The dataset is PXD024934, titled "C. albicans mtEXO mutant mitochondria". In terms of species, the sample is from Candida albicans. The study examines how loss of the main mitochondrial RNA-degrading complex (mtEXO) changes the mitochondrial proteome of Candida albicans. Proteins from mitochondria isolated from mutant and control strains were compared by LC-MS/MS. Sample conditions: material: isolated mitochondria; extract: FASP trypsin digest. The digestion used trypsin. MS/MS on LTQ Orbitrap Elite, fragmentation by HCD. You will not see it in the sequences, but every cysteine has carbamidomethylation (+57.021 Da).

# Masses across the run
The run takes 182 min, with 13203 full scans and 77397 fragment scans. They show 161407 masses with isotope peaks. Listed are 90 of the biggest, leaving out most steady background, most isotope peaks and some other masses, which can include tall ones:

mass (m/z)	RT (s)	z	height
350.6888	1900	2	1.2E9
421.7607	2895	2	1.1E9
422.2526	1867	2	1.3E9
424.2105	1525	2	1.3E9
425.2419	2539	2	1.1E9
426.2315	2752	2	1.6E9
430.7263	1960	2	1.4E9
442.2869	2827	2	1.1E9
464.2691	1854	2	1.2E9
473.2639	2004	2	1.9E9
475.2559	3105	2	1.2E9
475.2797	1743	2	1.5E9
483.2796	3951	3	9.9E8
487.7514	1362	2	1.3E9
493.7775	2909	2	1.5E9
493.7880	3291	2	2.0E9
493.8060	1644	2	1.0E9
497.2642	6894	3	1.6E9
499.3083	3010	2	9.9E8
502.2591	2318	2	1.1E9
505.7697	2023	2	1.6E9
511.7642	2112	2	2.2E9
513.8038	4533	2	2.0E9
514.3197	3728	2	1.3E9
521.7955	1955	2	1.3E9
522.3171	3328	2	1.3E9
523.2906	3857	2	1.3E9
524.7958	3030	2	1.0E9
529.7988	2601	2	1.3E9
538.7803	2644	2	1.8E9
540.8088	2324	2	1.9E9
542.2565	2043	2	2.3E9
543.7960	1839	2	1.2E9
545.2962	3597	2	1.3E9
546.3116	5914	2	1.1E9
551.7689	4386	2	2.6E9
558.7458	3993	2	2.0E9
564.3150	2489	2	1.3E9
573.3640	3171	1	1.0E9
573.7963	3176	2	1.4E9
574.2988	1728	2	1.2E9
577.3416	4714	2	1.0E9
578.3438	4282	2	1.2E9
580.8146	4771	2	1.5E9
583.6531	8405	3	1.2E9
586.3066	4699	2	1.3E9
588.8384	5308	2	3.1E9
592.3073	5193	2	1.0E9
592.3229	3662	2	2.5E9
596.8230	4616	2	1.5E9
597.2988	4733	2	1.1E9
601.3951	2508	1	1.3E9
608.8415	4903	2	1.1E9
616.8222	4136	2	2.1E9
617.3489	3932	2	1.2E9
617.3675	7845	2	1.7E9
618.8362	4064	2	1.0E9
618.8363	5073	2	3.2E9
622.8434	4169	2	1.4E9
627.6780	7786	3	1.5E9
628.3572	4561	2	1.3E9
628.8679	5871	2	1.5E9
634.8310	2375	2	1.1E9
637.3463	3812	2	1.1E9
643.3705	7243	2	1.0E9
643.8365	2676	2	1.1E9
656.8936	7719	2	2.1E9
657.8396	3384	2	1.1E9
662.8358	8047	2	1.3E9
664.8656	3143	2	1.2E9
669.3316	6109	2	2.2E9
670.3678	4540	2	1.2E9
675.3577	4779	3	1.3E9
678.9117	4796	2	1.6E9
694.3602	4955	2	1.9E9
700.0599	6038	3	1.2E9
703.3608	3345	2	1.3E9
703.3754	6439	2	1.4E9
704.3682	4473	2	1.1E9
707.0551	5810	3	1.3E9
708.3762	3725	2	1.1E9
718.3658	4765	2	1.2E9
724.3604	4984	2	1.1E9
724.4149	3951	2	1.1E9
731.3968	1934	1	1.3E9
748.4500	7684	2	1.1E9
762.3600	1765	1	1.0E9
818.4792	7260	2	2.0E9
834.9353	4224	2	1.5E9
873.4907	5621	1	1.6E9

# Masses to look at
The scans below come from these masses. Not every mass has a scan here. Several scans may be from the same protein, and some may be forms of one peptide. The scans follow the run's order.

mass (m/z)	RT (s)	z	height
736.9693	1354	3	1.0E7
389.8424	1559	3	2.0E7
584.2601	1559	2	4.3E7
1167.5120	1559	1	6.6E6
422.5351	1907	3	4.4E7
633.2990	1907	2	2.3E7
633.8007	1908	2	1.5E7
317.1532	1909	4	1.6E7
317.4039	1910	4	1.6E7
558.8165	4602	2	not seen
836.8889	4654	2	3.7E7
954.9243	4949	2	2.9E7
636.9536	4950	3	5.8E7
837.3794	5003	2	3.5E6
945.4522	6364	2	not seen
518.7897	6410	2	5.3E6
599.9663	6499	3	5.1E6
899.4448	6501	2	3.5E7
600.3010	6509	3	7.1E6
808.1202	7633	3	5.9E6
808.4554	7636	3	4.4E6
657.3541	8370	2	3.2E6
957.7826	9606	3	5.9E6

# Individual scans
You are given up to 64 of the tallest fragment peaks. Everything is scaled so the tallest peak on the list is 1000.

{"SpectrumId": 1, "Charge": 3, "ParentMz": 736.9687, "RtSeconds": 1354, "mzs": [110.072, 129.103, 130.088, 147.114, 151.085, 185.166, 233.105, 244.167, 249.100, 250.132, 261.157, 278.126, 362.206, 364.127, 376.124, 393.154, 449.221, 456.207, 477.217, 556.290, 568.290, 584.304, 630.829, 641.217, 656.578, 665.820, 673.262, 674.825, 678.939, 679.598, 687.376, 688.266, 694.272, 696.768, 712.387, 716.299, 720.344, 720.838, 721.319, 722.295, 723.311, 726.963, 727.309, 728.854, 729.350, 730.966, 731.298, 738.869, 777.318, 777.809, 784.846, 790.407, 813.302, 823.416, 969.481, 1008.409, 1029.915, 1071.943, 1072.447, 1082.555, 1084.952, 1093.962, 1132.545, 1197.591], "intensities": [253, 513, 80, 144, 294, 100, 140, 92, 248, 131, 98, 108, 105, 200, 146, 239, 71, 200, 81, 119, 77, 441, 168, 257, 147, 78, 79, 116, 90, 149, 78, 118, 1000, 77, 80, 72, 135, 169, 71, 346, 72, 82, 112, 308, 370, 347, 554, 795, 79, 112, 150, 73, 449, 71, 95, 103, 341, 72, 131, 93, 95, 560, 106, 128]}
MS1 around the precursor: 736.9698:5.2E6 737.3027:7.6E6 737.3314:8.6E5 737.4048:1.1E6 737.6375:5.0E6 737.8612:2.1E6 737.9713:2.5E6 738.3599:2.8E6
What each peak is: no ion series assigned
Proposed peptide: unknown

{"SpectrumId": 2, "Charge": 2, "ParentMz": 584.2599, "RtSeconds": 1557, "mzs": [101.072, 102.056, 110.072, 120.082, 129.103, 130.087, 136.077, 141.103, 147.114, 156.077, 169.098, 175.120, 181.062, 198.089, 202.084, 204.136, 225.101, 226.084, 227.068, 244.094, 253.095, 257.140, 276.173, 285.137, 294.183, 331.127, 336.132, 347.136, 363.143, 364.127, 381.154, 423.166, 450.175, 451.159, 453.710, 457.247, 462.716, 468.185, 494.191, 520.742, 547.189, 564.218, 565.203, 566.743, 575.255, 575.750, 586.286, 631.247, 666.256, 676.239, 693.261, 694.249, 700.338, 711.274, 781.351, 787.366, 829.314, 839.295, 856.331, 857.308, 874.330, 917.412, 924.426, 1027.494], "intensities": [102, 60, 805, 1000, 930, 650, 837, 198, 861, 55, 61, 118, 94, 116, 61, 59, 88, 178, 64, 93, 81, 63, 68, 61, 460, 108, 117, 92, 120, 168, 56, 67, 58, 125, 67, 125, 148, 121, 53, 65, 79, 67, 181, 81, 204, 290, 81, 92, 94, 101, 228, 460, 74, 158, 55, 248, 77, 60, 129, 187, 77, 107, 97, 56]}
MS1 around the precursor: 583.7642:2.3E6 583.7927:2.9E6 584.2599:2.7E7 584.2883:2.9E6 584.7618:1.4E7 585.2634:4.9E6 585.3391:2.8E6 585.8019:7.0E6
What each peak is: 147.114 y1+ +K; 294.183 y2+ +F; 457.247 y3+ +Y; 586.286 y4+ +E; 700.338 y5+ +N; 787.366 y6+ +S; 924.426 y7+ +H; 462.716 y7++; 244.094 b2+ +QD; 381.154 b3+ +H; 468.185 b4+ +S; 711.274 b6+ +NE; 874.330 b7+ +Y; 129.103 y1-H2O+; 130.087 y1-NH3+; 276.173 y2-H2O+; 285.137 y4-NH3++; 453.710 y7-H2O++; 226.084 b2-H2O+; 227.068 b2-NH3+; 363.143 b3-H2O+; 364.127 b3-NH3+; 450.175 b4-H2O+; 451.159 b4-NH3+; 564.218 b5-H2O+; 565.203 b5-NH3+; 693.261 b6-H2O+; 694.249 b6-NH3+; 347.136 b6-H2O++; 856.331 b7-H2O+; 857.308 b7-NH3+; 101.072 a1+; 575.255 precursor-H2O++; 575.750 precursor-NH3++; 202.084 internal SN; 225.101 internal HS; 253.095 internal DH; 331.127 internal SNE; 494.191 internal SNEY; 102.056 imm(E); 110.072 imm(H); 120.082 imm(F); 136.077 imm(Y)
Proposed peptide: QDHSNEYFK
Conf.: near certain
Protein: Erp5p (ERP5, A0A1D8PF48)

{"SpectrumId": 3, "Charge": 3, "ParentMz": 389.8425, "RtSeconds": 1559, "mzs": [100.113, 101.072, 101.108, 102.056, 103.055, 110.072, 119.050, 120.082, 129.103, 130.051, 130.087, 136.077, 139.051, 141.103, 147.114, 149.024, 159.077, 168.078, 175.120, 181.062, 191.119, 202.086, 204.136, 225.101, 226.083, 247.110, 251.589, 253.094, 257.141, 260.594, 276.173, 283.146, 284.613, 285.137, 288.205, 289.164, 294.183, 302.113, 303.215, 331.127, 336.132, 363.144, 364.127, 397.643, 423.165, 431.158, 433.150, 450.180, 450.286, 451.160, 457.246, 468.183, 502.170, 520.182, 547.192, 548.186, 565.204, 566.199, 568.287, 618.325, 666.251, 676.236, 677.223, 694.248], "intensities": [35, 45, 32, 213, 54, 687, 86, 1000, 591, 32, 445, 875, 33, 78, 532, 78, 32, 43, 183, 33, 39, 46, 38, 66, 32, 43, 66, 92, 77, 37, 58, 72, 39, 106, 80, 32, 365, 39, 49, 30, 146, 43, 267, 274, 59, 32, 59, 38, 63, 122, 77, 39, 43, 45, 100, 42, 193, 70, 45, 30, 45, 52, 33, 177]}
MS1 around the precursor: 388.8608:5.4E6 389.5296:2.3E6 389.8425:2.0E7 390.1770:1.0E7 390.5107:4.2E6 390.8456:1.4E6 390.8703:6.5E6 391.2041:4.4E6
The same neutral mass as scan 2, at another charge and at about the same time. The peaks in common include that scan's b4+, y1+, y2+ and y3+.
What each peak is: 147.114 y1+ +K; 294.183 y2+ +F; 457.246 y3+ +Y; 468.183 b4+; 129.103 y1-H2O+; 130.087 y1-NH3+; 276.173 y2-H2O+; 568.287 y4-H2O+; 285.137 y4-NH3++; 226.083 b2-H2O+; 363.144 b3-H2O+; 364.127 b3-NH3+; 450.180 b4-H2O+; 451.160 b4-NH3+; 565.204 b5-NH3+; 694.248 b6-NH3+; 101.072 a1+; 253.094 internal DH; 331.127 internal SNE; 101.108 imm(K); 102.056 imm(E); 110.072 imm(H); 120.082 imm(F); 136.077 imm(Y)
Proposed peptide: QDHSNEYFK
Conf.: near certain
Protein: Erp5p (ERP5, A0A1D8PF48)

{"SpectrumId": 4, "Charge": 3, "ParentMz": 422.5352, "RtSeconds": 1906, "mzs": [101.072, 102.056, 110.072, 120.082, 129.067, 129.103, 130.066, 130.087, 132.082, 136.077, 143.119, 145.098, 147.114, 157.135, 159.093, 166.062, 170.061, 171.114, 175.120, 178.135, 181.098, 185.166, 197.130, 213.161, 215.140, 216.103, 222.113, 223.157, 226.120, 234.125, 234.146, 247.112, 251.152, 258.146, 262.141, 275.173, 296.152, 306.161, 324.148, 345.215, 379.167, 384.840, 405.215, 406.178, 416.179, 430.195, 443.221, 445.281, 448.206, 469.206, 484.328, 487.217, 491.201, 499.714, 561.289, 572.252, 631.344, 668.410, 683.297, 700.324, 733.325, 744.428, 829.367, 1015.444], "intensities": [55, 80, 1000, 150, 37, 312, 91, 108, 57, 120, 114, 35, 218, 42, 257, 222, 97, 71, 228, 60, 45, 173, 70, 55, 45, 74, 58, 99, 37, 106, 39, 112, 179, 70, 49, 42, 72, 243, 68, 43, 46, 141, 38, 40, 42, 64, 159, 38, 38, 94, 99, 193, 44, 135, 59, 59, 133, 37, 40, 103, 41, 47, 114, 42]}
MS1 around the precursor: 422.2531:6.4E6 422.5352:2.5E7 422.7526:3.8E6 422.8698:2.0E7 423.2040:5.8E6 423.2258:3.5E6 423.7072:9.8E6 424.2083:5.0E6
What each peak is: 175.120 y1+ +R; 306.161 y2+ +M; 443.221 y3+ +H; 222.113 y3++; 700.324 y5+ +QE; 829.367 y6+ +E; 1015.444 y7+ +W; 384.840 y8+++ +H; 251.152 b2+ +IH; 683.297 y5-NH3+; 406.178 y6-H2O++; 499.714 y7-NH3++; 223.157 a2+; 296.152 internal HW-CO; 324.148 internal HW; 101.072 imm(Q); 102.056 imm(E); 110.072 imm(H); 159.093 imm(W)
Proposed peptide: IHWEQEHMR
Conf.: near certain
Protein: Erp5p (ERP5, A0A1D8PF48)

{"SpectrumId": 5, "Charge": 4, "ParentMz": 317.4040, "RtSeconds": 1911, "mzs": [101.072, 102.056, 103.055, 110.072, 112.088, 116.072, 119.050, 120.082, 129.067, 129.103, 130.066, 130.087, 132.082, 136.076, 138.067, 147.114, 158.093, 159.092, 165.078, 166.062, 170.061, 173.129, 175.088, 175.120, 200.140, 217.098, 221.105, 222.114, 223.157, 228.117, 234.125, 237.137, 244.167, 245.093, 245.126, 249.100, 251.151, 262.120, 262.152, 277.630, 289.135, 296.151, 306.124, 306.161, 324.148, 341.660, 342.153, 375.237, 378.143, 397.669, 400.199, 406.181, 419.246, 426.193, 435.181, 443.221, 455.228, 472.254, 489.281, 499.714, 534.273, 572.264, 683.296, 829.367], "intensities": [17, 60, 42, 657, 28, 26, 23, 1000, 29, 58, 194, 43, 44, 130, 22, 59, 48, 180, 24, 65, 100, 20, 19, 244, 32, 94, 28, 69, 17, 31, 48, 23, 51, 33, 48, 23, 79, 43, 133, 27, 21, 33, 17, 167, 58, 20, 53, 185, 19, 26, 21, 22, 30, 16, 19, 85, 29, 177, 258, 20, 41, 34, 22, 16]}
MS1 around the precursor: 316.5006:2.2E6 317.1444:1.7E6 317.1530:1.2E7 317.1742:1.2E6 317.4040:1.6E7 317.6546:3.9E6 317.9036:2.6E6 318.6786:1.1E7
What each peak is: 175.120 y1+ +R; 306.161 y2+ +M; 443.221 y3+ +H; 222.114 y3++; 572.264 y4+ +E; 829.367 y6+ +EQ; 251.151 b2+ +IH; 158.093 y1-NH3+; 289.135 y2-NH3+; 426.193 y3-NH3+; 277.630 y4-H2O++; 683.296 y5-NH3+; 341.660 y5-H2O++; 342.153 y5-NH3++; 406.181 y6-H2O++; 499.714 y7-NH3++; 223.157 a2+; 101.072 imm(Q); 102.056 imm(E); 110.072 imm(H); 112.088 imm(R-NH3); 159.092 imm(W)
Proposed peptide: IHWEQEHMR selected as M+1
Conf.: near certain
Protein: Erp5p (ERP5, A0A1D8PF48)

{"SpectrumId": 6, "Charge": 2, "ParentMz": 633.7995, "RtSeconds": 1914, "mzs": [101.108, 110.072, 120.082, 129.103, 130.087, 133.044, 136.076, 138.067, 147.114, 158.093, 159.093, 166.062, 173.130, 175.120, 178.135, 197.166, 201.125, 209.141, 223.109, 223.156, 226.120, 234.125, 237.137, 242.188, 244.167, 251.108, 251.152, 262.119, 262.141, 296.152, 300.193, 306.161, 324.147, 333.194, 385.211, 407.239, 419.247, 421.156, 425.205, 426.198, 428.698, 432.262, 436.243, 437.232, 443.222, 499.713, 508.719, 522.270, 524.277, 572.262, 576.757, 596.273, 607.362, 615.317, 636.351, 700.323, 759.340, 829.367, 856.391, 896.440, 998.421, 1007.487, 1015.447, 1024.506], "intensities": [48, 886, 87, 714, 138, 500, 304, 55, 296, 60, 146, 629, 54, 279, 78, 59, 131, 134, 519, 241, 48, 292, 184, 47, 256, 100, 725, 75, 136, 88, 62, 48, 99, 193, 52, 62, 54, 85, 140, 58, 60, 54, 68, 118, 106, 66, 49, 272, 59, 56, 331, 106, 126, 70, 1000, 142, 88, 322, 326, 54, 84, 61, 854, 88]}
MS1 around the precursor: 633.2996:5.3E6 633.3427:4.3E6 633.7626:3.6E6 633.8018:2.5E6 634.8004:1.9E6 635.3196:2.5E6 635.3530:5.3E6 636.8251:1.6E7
What each peak is: 175.120 y1+ +R; 306.161 y2+ +M; 443.222 y3+ +H; 572.262 y4+ +E; 700.323 y5+ +Q; 829.367 y6+ +E; 1015.447 y7+ +W; 576.757 y8++ +H; 251.152 b2+ +IH; 437.232 b3+ +W; 158.093 y1-NH3+; 426.198 y3-NH3+; 998.421 y7-NH3+; 499.713 y7-NH3++; 223.156 a2+; 110.072 imm(H); 159.093 imm(W)
Proposed peptide: IHWEQEHMR selected as M+1
Conf.: near certain
Protein: Erp5p (ERP5, A0A1D8PF48)

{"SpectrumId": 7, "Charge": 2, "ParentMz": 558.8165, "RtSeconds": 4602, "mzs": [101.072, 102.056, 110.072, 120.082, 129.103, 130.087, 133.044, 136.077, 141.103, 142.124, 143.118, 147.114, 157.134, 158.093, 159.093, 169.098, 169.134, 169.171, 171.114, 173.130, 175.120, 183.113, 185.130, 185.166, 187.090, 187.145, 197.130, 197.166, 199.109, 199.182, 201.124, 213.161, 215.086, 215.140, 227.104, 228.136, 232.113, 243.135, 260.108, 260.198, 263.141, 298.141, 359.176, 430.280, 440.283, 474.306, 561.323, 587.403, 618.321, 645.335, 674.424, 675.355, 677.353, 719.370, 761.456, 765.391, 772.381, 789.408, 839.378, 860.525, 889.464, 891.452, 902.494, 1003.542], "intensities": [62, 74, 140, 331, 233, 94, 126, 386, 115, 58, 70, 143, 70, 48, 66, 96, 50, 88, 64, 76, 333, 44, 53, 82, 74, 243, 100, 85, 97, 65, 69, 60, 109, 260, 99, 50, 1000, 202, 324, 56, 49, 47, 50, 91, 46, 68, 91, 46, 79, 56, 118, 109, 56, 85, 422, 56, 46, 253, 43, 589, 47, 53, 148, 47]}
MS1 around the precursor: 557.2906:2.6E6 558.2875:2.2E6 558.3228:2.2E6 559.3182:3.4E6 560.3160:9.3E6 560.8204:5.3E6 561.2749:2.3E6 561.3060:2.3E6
What each peak is: 175.120 y1+ +R; 430.280 y4+ +AAL; 561.323 y5+ +M; 789.408 y7+ +NN; 902.494 y8+ +I; 1003.542 y9+ +T; 215.140 b2+ +LT; 158.093 y1-NH3+; 772.381 y7-NH3+; 197.130 b2-H2O+; 187.145 a2+
Proposed peptide: LTINNMAALR
Conf.: near certain
Protein: rRNA-processing protein EBP2 (CAALFM_C204570WA, A0A1D8PH72)

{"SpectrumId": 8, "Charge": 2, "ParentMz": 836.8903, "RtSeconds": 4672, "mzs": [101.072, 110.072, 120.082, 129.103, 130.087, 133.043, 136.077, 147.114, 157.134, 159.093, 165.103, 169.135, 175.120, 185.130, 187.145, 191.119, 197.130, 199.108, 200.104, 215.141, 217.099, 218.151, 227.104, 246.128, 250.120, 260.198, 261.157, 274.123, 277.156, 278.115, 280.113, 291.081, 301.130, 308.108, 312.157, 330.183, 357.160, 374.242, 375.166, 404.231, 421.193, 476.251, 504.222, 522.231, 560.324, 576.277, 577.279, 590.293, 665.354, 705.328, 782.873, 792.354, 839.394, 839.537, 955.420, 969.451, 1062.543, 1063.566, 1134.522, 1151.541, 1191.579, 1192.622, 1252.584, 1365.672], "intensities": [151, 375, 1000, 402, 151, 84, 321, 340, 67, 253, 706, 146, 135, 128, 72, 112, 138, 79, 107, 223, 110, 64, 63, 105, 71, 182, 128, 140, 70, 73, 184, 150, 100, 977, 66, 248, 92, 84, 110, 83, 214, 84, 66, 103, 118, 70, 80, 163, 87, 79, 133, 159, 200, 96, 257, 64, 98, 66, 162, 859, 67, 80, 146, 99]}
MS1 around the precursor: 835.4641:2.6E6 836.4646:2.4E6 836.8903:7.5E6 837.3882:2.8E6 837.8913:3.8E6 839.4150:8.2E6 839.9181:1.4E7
What each peak is: 147.114 y1+ +K; 261.157 y2+ +N; 476.251 y4+ +TN; 590.293 y5+ +N; 705.328 y6+ +D; 792.354 y7+ +S; 955.420 y8+ +Y; 1151.541 y10+ +PV; 576.277 y10++; 1252.584 y11+ +T; 1365.672 y12+ +L; 308.108 b2+ +FC; 421.193 b3+ +L; 129.103 y1-H2O+; 130.087 y1-NH3+; 1134.522 y10-NH3+; 280.113 a2+; 169.135 internal PV-CO; 187.145 internal LT-CO; 197.130 internal PV; 199.108 internal TP; 215.141 internal LT; 246.128 internal CL-CO; 274.123 internal CL; 120.082 imm(F); 133.043 imm(C(cam)); 136.077 imm(Y)
Proposed peptide: FCLTPVYSDNTNNK
Conf.: near certain
Protein: Erp5p (ERP5, A0A1D8PF48)

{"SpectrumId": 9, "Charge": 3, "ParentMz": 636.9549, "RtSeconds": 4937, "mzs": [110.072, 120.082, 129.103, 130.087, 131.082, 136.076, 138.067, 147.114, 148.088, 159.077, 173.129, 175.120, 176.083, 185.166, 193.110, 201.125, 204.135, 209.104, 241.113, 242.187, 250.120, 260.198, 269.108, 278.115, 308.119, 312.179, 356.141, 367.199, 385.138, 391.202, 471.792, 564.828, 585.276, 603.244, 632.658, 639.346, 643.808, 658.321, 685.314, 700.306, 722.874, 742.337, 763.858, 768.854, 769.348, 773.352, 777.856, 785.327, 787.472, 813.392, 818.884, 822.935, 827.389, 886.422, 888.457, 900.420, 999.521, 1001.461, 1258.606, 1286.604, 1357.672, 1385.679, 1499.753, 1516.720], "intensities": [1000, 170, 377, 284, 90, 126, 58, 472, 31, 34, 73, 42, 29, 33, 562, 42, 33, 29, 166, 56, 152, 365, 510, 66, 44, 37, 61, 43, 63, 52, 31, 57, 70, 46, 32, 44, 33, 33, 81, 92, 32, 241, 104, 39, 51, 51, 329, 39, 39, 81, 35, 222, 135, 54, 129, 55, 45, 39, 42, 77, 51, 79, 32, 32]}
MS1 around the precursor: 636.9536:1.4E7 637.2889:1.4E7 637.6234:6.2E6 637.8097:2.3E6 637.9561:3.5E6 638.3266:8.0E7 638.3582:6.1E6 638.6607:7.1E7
What each peak is: 175.120 y1+ +R; 312.179 y2+ +H; 585.276 y5+ +SGE; 700.306 y6+ +D; 813.392 y7+ +L; 900.420 y8+ +S; 1001.461 y9+ +T; 159.077 b2+ +SA; 241.113 y4-NH3++; 131.082 a2+; 385.138 internal PDGD; 603.244 internal PDGDFA; 110.072 imm(H); 120.082 imm(F)
Proposed peptide: SAPDGDFAFTSLDSGEHR
Conf.: very likely
Protein: Erp5p (ERP5, A0A1D8PF48)

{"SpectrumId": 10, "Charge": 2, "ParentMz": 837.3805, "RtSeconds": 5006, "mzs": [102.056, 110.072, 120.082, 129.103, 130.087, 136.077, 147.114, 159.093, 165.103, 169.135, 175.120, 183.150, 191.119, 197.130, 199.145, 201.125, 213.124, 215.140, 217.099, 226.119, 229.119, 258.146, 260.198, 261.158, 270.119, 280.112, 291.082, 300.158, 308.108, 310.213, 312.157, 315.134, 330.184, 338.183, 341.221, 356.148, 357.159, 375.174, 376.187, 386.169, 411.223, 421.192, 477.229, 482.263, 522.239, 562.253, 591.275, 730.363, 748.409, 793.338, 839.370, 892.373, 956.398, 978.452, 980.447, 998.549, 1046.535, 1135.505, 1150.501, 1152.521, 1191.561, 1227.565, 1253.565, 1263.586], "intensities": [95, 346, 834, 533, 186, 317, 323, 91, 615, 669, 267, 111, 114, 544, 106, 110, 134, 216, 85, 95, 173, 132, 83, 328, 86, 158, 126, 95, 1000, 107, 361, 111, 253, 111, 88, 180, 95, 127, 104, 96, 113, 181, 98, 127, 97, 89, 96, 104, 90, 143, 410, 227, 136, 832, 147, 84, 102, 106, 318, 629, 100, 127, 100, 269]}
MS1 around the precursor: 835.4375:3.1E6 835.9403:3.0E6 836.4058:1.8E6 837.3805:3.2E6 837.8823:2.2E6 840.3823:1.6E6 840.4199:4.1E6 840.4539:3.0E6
Compared with scan 8, this peptide measures about 0.98 Da heavier. Recurring here: scan 8's b2+, b3+, y1+ and y2+. Moved by the same mass: scan 8's y4+ to 477.229, y5+ to 591.275, y7+ to 793.338, y8+ to 956.398, y10+ to 1152.521.
What each peak is: 147.114 y1+ +K; 261.158 y2+ +N; 376.187 y3+ +N(deam); 477.229 y4+ +T; 591.275 y5+ +N; 793.338 y7+ +SD; 956.398 y8+ +Y; 1152.521 y10+ +PV; 1253.565 y11+ +T; 308.108 b2+ +FC; 421.192 b3+ +L; 522.239 b4+ +T; 129.103 y1-H2O+; 130.087 y1-NH3+; 1135.505 y10-NH3+; 280.112 a2+; 357.159 internal CLT-H2O; 375.174 internal CLT; 562.253 internal PVYSD; 120.082 imm(F); 136.077 imm(Y)
Proposed peptide: FCLTPVYSDNTN(deam)NK
Conf.: very likely
Close rivals: FCLTPVYSDNTNN(deam)K (long shot)
These differ only in where the modification sits.
Protein: Erp5p (ERP5, A0A1D8PF48)

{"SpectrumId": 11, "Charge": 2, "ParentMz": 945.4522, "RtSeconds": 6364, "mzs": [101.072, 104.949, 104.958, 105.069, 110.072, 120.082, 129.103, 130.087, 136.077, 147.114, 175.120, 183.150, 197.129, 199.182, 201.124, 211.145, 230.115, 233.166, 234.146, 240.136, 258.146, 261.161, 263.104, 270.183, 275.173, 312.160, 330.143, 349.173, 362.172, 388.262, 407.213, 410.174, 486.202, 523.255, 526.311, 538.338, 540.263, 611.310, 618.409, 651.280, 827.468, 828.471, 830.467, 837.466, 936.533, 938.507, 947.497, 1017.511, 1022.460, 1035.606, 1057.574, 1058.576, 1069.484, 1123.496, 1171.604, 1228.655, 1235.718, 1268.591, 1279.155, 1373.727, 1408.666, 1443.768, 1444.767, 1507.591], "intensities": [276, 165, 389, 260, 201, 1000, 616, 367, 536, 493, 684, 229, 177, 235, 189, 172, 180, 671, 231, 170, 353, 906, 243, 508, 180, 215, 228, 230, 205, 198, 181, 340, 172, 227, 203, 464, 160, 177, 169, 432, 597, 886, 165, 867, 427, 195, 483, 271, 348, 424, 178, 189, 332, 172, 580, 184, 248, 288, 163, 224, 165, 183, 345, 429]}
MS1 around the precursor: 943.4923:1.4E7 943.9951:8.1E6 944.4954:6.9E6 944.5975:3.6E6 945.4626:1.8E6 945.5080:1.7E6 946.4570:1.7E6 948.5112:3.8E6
What each peak is: 147.114 y1+ +K; 234.146 y2+ +S; 349.173 y3+ +D; 611.310 y5+ +YV; 1069.484 y10+; 1268.591 y12+ +AQ; 261.161 b2+ +IF; 523.255 b4+ +FD; 129.103 y1-H2O+; 130.087 y1-NH3+; 233.166 a2+; 330.143 internal GSAN; 362.172 internal FDV; 410.174 internal FFD; 101.072 imm(Q); 120.082 imm(F); 136.077 imm(Y)
Proposed peptide: IFFDVAQGSANEYVDSK
Conf.: near certain
Protein: Erp5p (ERP5, A0A1D8PF48)

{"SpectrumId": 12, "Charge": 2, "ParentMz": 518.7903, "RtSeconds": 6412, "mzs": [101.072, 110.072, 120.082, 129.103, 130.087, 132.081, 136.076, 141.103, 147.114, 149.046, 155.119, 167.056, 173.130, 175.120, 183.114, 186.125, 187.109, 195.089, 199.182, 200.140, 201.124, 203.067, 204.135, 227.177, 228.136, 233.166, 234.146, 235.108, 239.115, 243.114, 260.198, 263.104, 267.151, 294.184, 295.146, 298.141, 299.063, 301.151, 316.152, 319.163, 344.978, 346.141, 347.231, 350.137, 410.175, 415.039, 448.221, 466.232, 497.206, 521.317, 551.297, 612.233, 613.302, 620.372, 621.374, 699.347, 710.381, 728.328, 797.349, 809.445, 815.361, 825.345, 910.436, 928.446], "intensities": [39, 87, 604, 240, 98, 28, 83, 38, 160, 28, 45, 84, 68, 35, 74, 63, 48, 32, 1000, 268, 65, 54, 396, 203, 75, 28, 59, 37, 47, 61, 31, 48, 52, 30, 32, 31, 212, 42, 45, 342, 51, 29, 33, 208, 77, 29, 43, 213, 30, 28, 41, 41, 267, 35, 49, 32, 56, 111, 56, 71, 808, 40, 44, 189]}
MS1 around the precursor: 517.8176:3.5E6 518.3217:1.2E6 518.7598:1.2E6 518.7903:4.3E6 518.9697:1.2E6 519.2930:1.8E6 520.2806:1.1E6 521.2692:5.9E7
What each peak is: 147.114 y1+ +K; 234.146 y2+ +S; 347.231 y3+ +L; 710.381 y6+ +DTF; 809.445 y7+ +V; 228.136 b2+ +NL; 129.103 y1-H2O+; 130.087 y1-NH3+; 200.140 a2+; 120.082 imm(F)
Proposed peptide: NLVDTFLSK
Conf.: near certain
Protein: Uncharacterized protein (SAP155, Q59QN2)

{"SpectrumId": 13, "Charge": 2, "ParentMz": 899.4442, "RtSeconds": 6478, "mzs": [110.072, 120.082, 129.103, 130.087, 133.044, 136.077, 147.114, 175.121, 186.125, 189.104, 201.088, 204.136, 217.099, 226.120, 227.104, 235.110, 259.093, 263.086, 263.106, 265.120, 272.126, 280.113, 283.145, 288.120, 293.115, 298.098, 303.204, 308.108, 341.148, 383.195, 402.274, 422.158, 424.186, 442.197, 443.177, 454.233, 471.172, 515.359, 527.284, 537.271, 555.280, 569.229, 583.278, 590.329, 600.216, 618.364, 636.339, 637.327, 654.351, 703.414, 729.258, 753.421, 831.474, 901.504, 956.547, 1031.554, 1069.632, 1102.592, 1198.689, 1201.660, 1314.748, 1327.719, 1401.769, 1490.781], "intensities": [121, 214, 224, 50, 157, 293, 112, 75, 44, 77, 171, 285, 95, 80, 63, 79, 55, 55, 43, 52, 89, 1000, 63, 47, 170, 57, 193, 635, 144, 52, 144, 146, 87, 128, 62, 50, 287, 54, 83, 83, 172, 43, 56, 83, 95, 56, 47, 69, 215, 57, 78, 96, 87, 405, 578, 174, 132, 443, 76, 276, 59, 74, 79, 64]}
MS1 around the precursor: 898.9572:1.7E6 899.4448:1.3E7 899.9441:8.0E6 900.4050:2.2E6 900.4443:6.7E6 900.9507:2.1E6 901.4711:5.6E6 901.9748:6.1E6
What each peak is: 147.114 y1+ +K; 204.136 y2+ +G; 303.204 y3+ +V; 402.274 y4+ +V; 515.359 y5+ +L; 956.547 y9+; 1069.632 y10+ +L; 1327.719 y12+ +EE; 1490.781 y13+ +Y; 308.108 b2+ +CF; 471.172 b3+ +Y; 600.216 b4+ +E; 729.258 b5+ +E; 129.103 y1-H2O+; 130.087 y1-NH3+; 186.125 y2-H2O+; 133.044 a1+; 280.113 a2+; 443.177 a3+; 227.104 internal PE; 259.093 internal EE; 265.120 internal YE-CO; 293.115 internal YE; 341.148 internal PEN; 422.158 internal YEE; 442.197 internal PENT; 454.233 internal LPEN; 555.280 internal PENTL; 569.229 internal FYEE; 654.351 internal PENTLV; 120.082 imm(F); 136.077 imm(Y)
Proposed peptide: CFYEELPENTLVVGK
Conf.: near certain
Protein: Erp5p (ERP5, A0A1D8PF48)

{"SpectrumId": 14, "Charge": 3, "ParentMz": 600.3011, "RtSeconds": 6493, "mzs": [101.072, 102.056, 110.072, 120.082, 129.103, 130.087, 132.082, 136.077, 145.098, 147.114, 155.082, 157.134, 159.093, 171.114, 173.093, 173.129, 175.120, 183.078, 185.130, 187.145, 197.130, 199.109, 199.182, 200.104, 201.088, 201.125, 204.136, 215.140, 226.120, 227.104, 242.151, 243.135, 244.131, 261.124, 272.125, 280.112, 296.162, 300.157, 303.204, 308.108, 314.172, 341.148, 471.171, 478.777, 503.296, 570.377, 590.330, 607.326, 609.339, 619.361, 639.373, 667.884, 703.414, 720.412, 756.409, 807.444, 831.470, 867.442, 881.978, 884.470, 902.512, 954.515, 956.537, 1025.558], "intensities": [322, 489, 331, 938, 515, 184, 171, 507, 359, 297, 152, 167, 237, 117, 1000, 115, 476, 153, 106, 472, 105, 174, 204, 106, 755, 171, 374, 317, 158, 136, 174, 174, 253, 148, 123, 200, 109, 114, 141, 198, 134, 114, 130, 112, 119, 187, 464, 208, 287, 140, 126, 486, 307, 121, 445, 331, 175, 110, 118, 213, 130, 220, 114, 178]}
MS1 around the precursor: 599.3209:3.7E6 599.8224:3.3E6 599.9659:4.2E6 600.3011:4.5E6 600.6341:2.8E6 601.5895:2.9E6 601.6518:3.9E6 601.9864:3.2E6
What each peak is: 147.114 y1+ +K; 204.136 y2+ +G; 303.204 y3+ +V; 956.537 y9+; 478.777 y9++; 308.108 b2+ +CF; 471.171 b3+ +Y; 129.103 y1-H2O+; 130.087 y1-NH3+; 280.112 a2+; 102.056 imm(E); 120.082 imm(F); 136.077 imm(Y)
Proposed peptide: CFYEELPENTLVVGK selected as M+1
Conf.: likely
Protein: Erp5p (ERP5, A0A1D8PF48), if the peptide is right

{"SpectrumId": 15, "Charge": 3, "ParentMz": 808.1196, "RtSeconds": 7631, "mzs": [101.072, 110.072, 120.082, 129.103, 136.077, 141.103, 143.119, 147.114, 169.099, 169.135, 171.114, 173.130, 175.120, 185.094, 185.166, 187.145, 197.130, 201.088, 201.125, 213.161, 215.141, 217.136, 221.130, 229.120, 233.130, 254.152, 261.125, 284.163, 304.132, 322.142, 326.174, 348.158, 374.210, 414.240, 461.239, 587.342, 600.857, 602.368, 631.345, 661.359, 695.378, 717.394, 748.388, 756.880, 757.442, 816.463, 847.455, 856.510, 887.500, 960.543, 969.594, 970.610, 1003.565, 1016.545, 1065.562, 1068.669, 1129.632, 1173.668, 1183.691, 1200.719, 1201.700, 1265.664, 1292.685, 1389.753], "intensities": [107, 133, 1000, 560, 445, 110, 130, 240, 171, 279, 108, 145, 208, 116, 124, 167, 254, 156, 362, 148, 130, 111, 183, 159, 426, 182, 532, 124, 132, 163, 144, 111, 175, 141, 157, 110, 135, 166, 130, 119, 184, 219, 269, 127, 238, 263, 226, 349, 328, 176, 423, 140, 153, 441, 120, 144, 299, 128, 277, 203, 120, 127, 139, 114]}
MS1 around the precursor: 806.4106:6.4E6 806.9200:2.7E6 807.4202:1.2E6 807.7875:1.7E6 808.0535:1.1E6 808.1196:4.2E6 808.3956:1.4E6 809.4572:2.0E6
What each peak is: 147.114 y1+ +K; 661.359 y6+; 748.388 y7+ +S; 847.455 y8+ +V; 960.543 y9+ +I; 1065.562 b9+; 1265.664 b11+ +IS; 129.103 y1-H2O+; 221.130 a2+; 284.163 internal SPV; 326.174 internal PDL; 101.072 imm(Q); 120.082 imm(F); 136.077 imm(Y)
Proposed peptide: FTSLYKPDLISPVIVSAVQSEK selected as M+1
Conf.: very likely
Protein: Uncharacterized protein (SAP155, Q59QN2)

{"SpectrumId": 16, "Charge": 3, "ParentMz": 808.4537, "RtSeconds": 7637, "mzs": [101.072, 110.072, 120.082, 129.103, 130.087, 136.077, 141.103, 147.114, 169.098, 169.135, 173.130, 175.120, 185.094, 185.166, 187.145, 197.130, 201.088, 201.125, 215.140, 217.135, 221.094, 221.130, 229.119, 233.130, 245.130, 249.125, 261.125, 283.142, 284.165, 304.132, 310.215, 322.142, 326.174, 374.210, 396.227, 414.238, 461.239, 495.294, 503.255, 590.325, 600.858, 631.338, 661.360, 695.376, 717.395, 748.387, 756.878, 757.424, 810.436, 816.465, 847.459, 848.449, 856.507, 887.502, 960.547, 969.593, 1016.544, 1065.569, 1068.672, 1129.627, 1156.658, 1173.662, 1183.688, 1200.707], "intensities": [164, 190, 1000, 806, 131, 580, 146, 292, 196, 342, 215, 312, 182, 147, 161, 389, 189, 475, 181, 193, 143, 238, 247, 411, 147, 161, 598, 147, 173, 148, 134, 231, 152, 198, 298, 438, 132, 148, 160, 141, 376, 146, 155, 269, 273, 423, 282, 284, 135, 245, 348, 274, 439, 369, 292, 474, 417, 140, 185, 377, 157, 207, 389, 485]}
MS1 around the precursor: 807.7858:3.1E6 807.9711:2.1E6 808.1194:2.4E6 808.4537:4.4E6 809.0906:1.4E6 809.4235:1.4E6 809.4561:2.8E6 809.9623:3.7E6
What each peak is: 147.114 y1+ +K; 590.325 y5+; 661.360 y6+ +A; 748.387 y7+ +S; 847.459 y8+ +V; 960.547 y9+ +I; 1156.658 y11+ +PV; 249.125 b2+ +FT; 1065.569 b9+; 129.103 y1-H2O+; 130.087 y1-NH3+; 1129.627 b21-NH3++; 221.130 a2+; 284.165 internal SPV; 310.215 internal PVI; 326.174 internal PDL; 101.072 imm(Q); 120.082 imm(F); 136.077 imm(Y)
Proposed peptide: FTSLYKPDLISPVIVSAVQSEK selected as M+2
Conf.: very likely
Protein: Uncharacterized protein (SAP155, Q59QN2)

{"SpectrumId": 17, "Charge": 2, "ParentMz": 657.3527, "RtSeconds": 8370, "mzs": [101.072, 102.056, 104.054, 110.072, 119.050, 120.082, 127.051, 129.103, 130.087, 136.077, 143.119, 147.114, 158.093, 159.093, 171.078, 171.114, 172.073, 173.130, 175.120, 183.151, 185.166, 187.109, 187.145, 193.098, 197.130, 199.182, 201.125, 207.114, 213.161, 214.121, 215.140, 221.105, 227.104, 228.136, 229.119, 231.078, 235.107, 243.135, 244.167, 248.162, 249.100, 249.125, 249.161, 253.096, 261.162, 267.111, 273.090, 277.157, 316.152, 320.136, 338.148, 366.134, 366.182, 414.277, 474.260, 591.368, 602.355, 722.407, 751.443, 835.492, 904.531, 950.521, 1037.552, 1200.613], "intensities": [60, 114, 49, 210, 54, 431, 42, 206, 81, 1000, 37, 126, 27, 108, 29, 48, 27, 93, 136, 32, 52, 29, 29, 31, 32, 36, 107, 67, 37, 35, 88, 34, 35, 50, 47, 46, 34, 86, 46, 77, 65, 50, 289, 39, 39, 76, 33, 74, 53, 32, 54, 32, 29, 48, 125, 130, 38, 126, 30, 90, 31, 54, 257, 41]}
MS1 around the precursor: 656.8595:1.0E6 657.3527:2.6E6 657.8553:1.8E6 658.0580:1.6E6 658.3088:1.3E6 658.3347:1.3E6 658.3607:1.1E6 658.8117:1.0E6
What each peak is: 175.120 y1+ +R; 591.368 y5+; 722.407 y6+ +M; 835.492 y7+ +L; 950.521 y8+ +D; 1037.552 y9+ +S; 1200.613 y10+ +Y; 277.157 b2+ +LY; 158.093 y1-NH3+; 249.161 a2+; 185.166 internal IV-CO; 201.125 internal DL-CO; 213.161 internal IV; 229.119 internal DL; 261.162 internal FI; 316.152 internal SDL; 366.134 internal YSD; 104.054 imm(M); 120.082 imm(F); 136.077 imm(Y)
Proposed peptide: LYSDLMGFIVR
Conf.: near certain
Protein: Serine/threonine-protein kinase RIO2 (RIO2, Q5A396)

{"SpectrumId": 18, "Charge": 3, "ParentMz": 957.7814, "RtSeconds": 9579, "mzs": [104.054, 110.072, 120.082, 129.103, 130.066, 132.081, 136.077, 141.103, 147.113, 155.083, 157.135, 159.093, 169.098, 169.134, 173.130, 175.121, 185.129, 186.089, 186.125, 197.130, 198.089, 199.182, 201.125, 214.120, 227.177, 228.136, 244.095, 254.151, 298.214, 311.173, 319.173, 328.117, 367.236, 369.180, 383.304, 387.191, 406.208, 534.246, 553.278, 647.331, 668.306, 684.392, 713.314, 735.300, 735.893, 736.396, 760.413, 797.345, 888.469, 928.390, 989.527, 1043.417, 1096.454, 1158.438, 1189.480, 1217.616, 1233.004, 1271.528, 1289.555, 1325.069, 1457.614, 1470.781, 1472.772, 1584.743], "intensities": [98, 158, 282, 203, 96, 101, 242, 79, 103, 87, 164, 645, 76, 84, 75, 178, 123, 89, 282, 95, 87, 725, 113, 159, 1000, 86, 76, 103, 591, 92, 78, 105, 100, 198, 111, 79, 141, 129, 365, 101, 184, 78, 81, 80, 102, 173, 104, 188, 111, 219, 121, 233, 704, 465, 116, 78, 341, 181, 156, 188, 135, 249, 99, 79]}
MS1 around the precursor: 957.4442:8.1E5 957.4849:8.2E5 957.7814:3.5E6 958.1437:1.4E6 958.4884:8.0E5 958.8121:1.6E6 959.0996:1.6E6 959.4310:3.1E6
What each peak is: no ion series assigned
Proposed peptide: none found

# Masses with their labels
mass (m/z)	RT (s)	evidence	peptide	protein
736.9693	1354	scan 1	not assigned	-
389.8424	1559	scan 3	QDHSNEYFK	ERP5
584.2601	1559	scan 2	QDHSNEYFK	ERP5
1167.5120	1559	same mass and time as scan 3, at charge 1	QDHSNEYFK	ERP5
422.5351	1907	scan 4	IHWEQEHMR	ERP5
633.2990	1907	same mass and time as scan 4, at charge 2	IHWEQEHMR	ERP5
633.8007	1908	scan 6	IHWEQEHMR selected as M+1	ERP5
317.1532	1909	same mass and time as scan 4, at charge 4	IHWEQEHMR	ERP5
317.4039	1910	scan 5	IHWEQEHMR selected as M+1	ERP5
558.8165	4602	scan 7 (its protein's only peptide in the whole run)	LTINNMAALR	rRNA-processing protein EBP2 (A0A1D8PH72) (rests on one peptide)
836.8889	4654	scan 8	FCLTPVYSDNTNNK	ERP5
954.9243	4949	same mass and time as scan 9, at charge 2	SAPDGDFAFTSLDSGEHR	ERP5
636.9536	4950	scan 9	SAPDGDFAFTSLDSGEHR	ERP5
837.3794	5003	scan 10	FCLTPVYSDNTN(deam)NK (site uncertain)	ERP5
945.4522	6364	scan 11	IFFDVAQGSANEYVDSK	ERP5
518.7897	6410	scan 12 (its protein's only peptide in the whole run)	NLVDTFLSK	SAP155 (rests on one peptide)
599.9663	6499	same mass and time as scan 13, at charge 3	CFYEELPENTLVVGK	ERP5
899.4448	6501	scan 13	CFYEELPENTLVVGK	ERP5
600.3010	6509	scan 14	CFYEELPENTLVVGK selected as M+1 (uncertain)	ERP5, if the peptide is right
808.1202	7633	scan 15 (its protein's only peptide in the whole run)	FTSLYKPDLISPVIVSAVQSEK selected as M+1	SAP155 (rests on one peptide)
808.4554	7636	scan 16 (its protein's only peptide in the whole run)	FTSLYKPDLISPVIVSAVQSEK selected as M+2	SAP155 (rests on one peptide)
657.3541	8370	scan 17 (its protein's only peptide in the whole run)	LYSDLMGFIVR	RIO2 (rests on one peptide)
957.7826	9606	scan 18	not assigned	-

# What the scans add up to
- Scans 2, 3, 4, 5, 6, 8, 9, 10, 11 and 13: 6 peptides of Erp5p (ERP5, A0A1D8PF48). These scans cover residues 34-48, 55-63, 88-119, 123-139 and 161-169 of its 218 residues. Scan 14 may belong here too.
- Scans 12, 15 and 16: 2 peptides of Uncharacterized protein (SAP155, Q59QN2). These scans cover residues 268-276 and 733-754 of its 924 residues.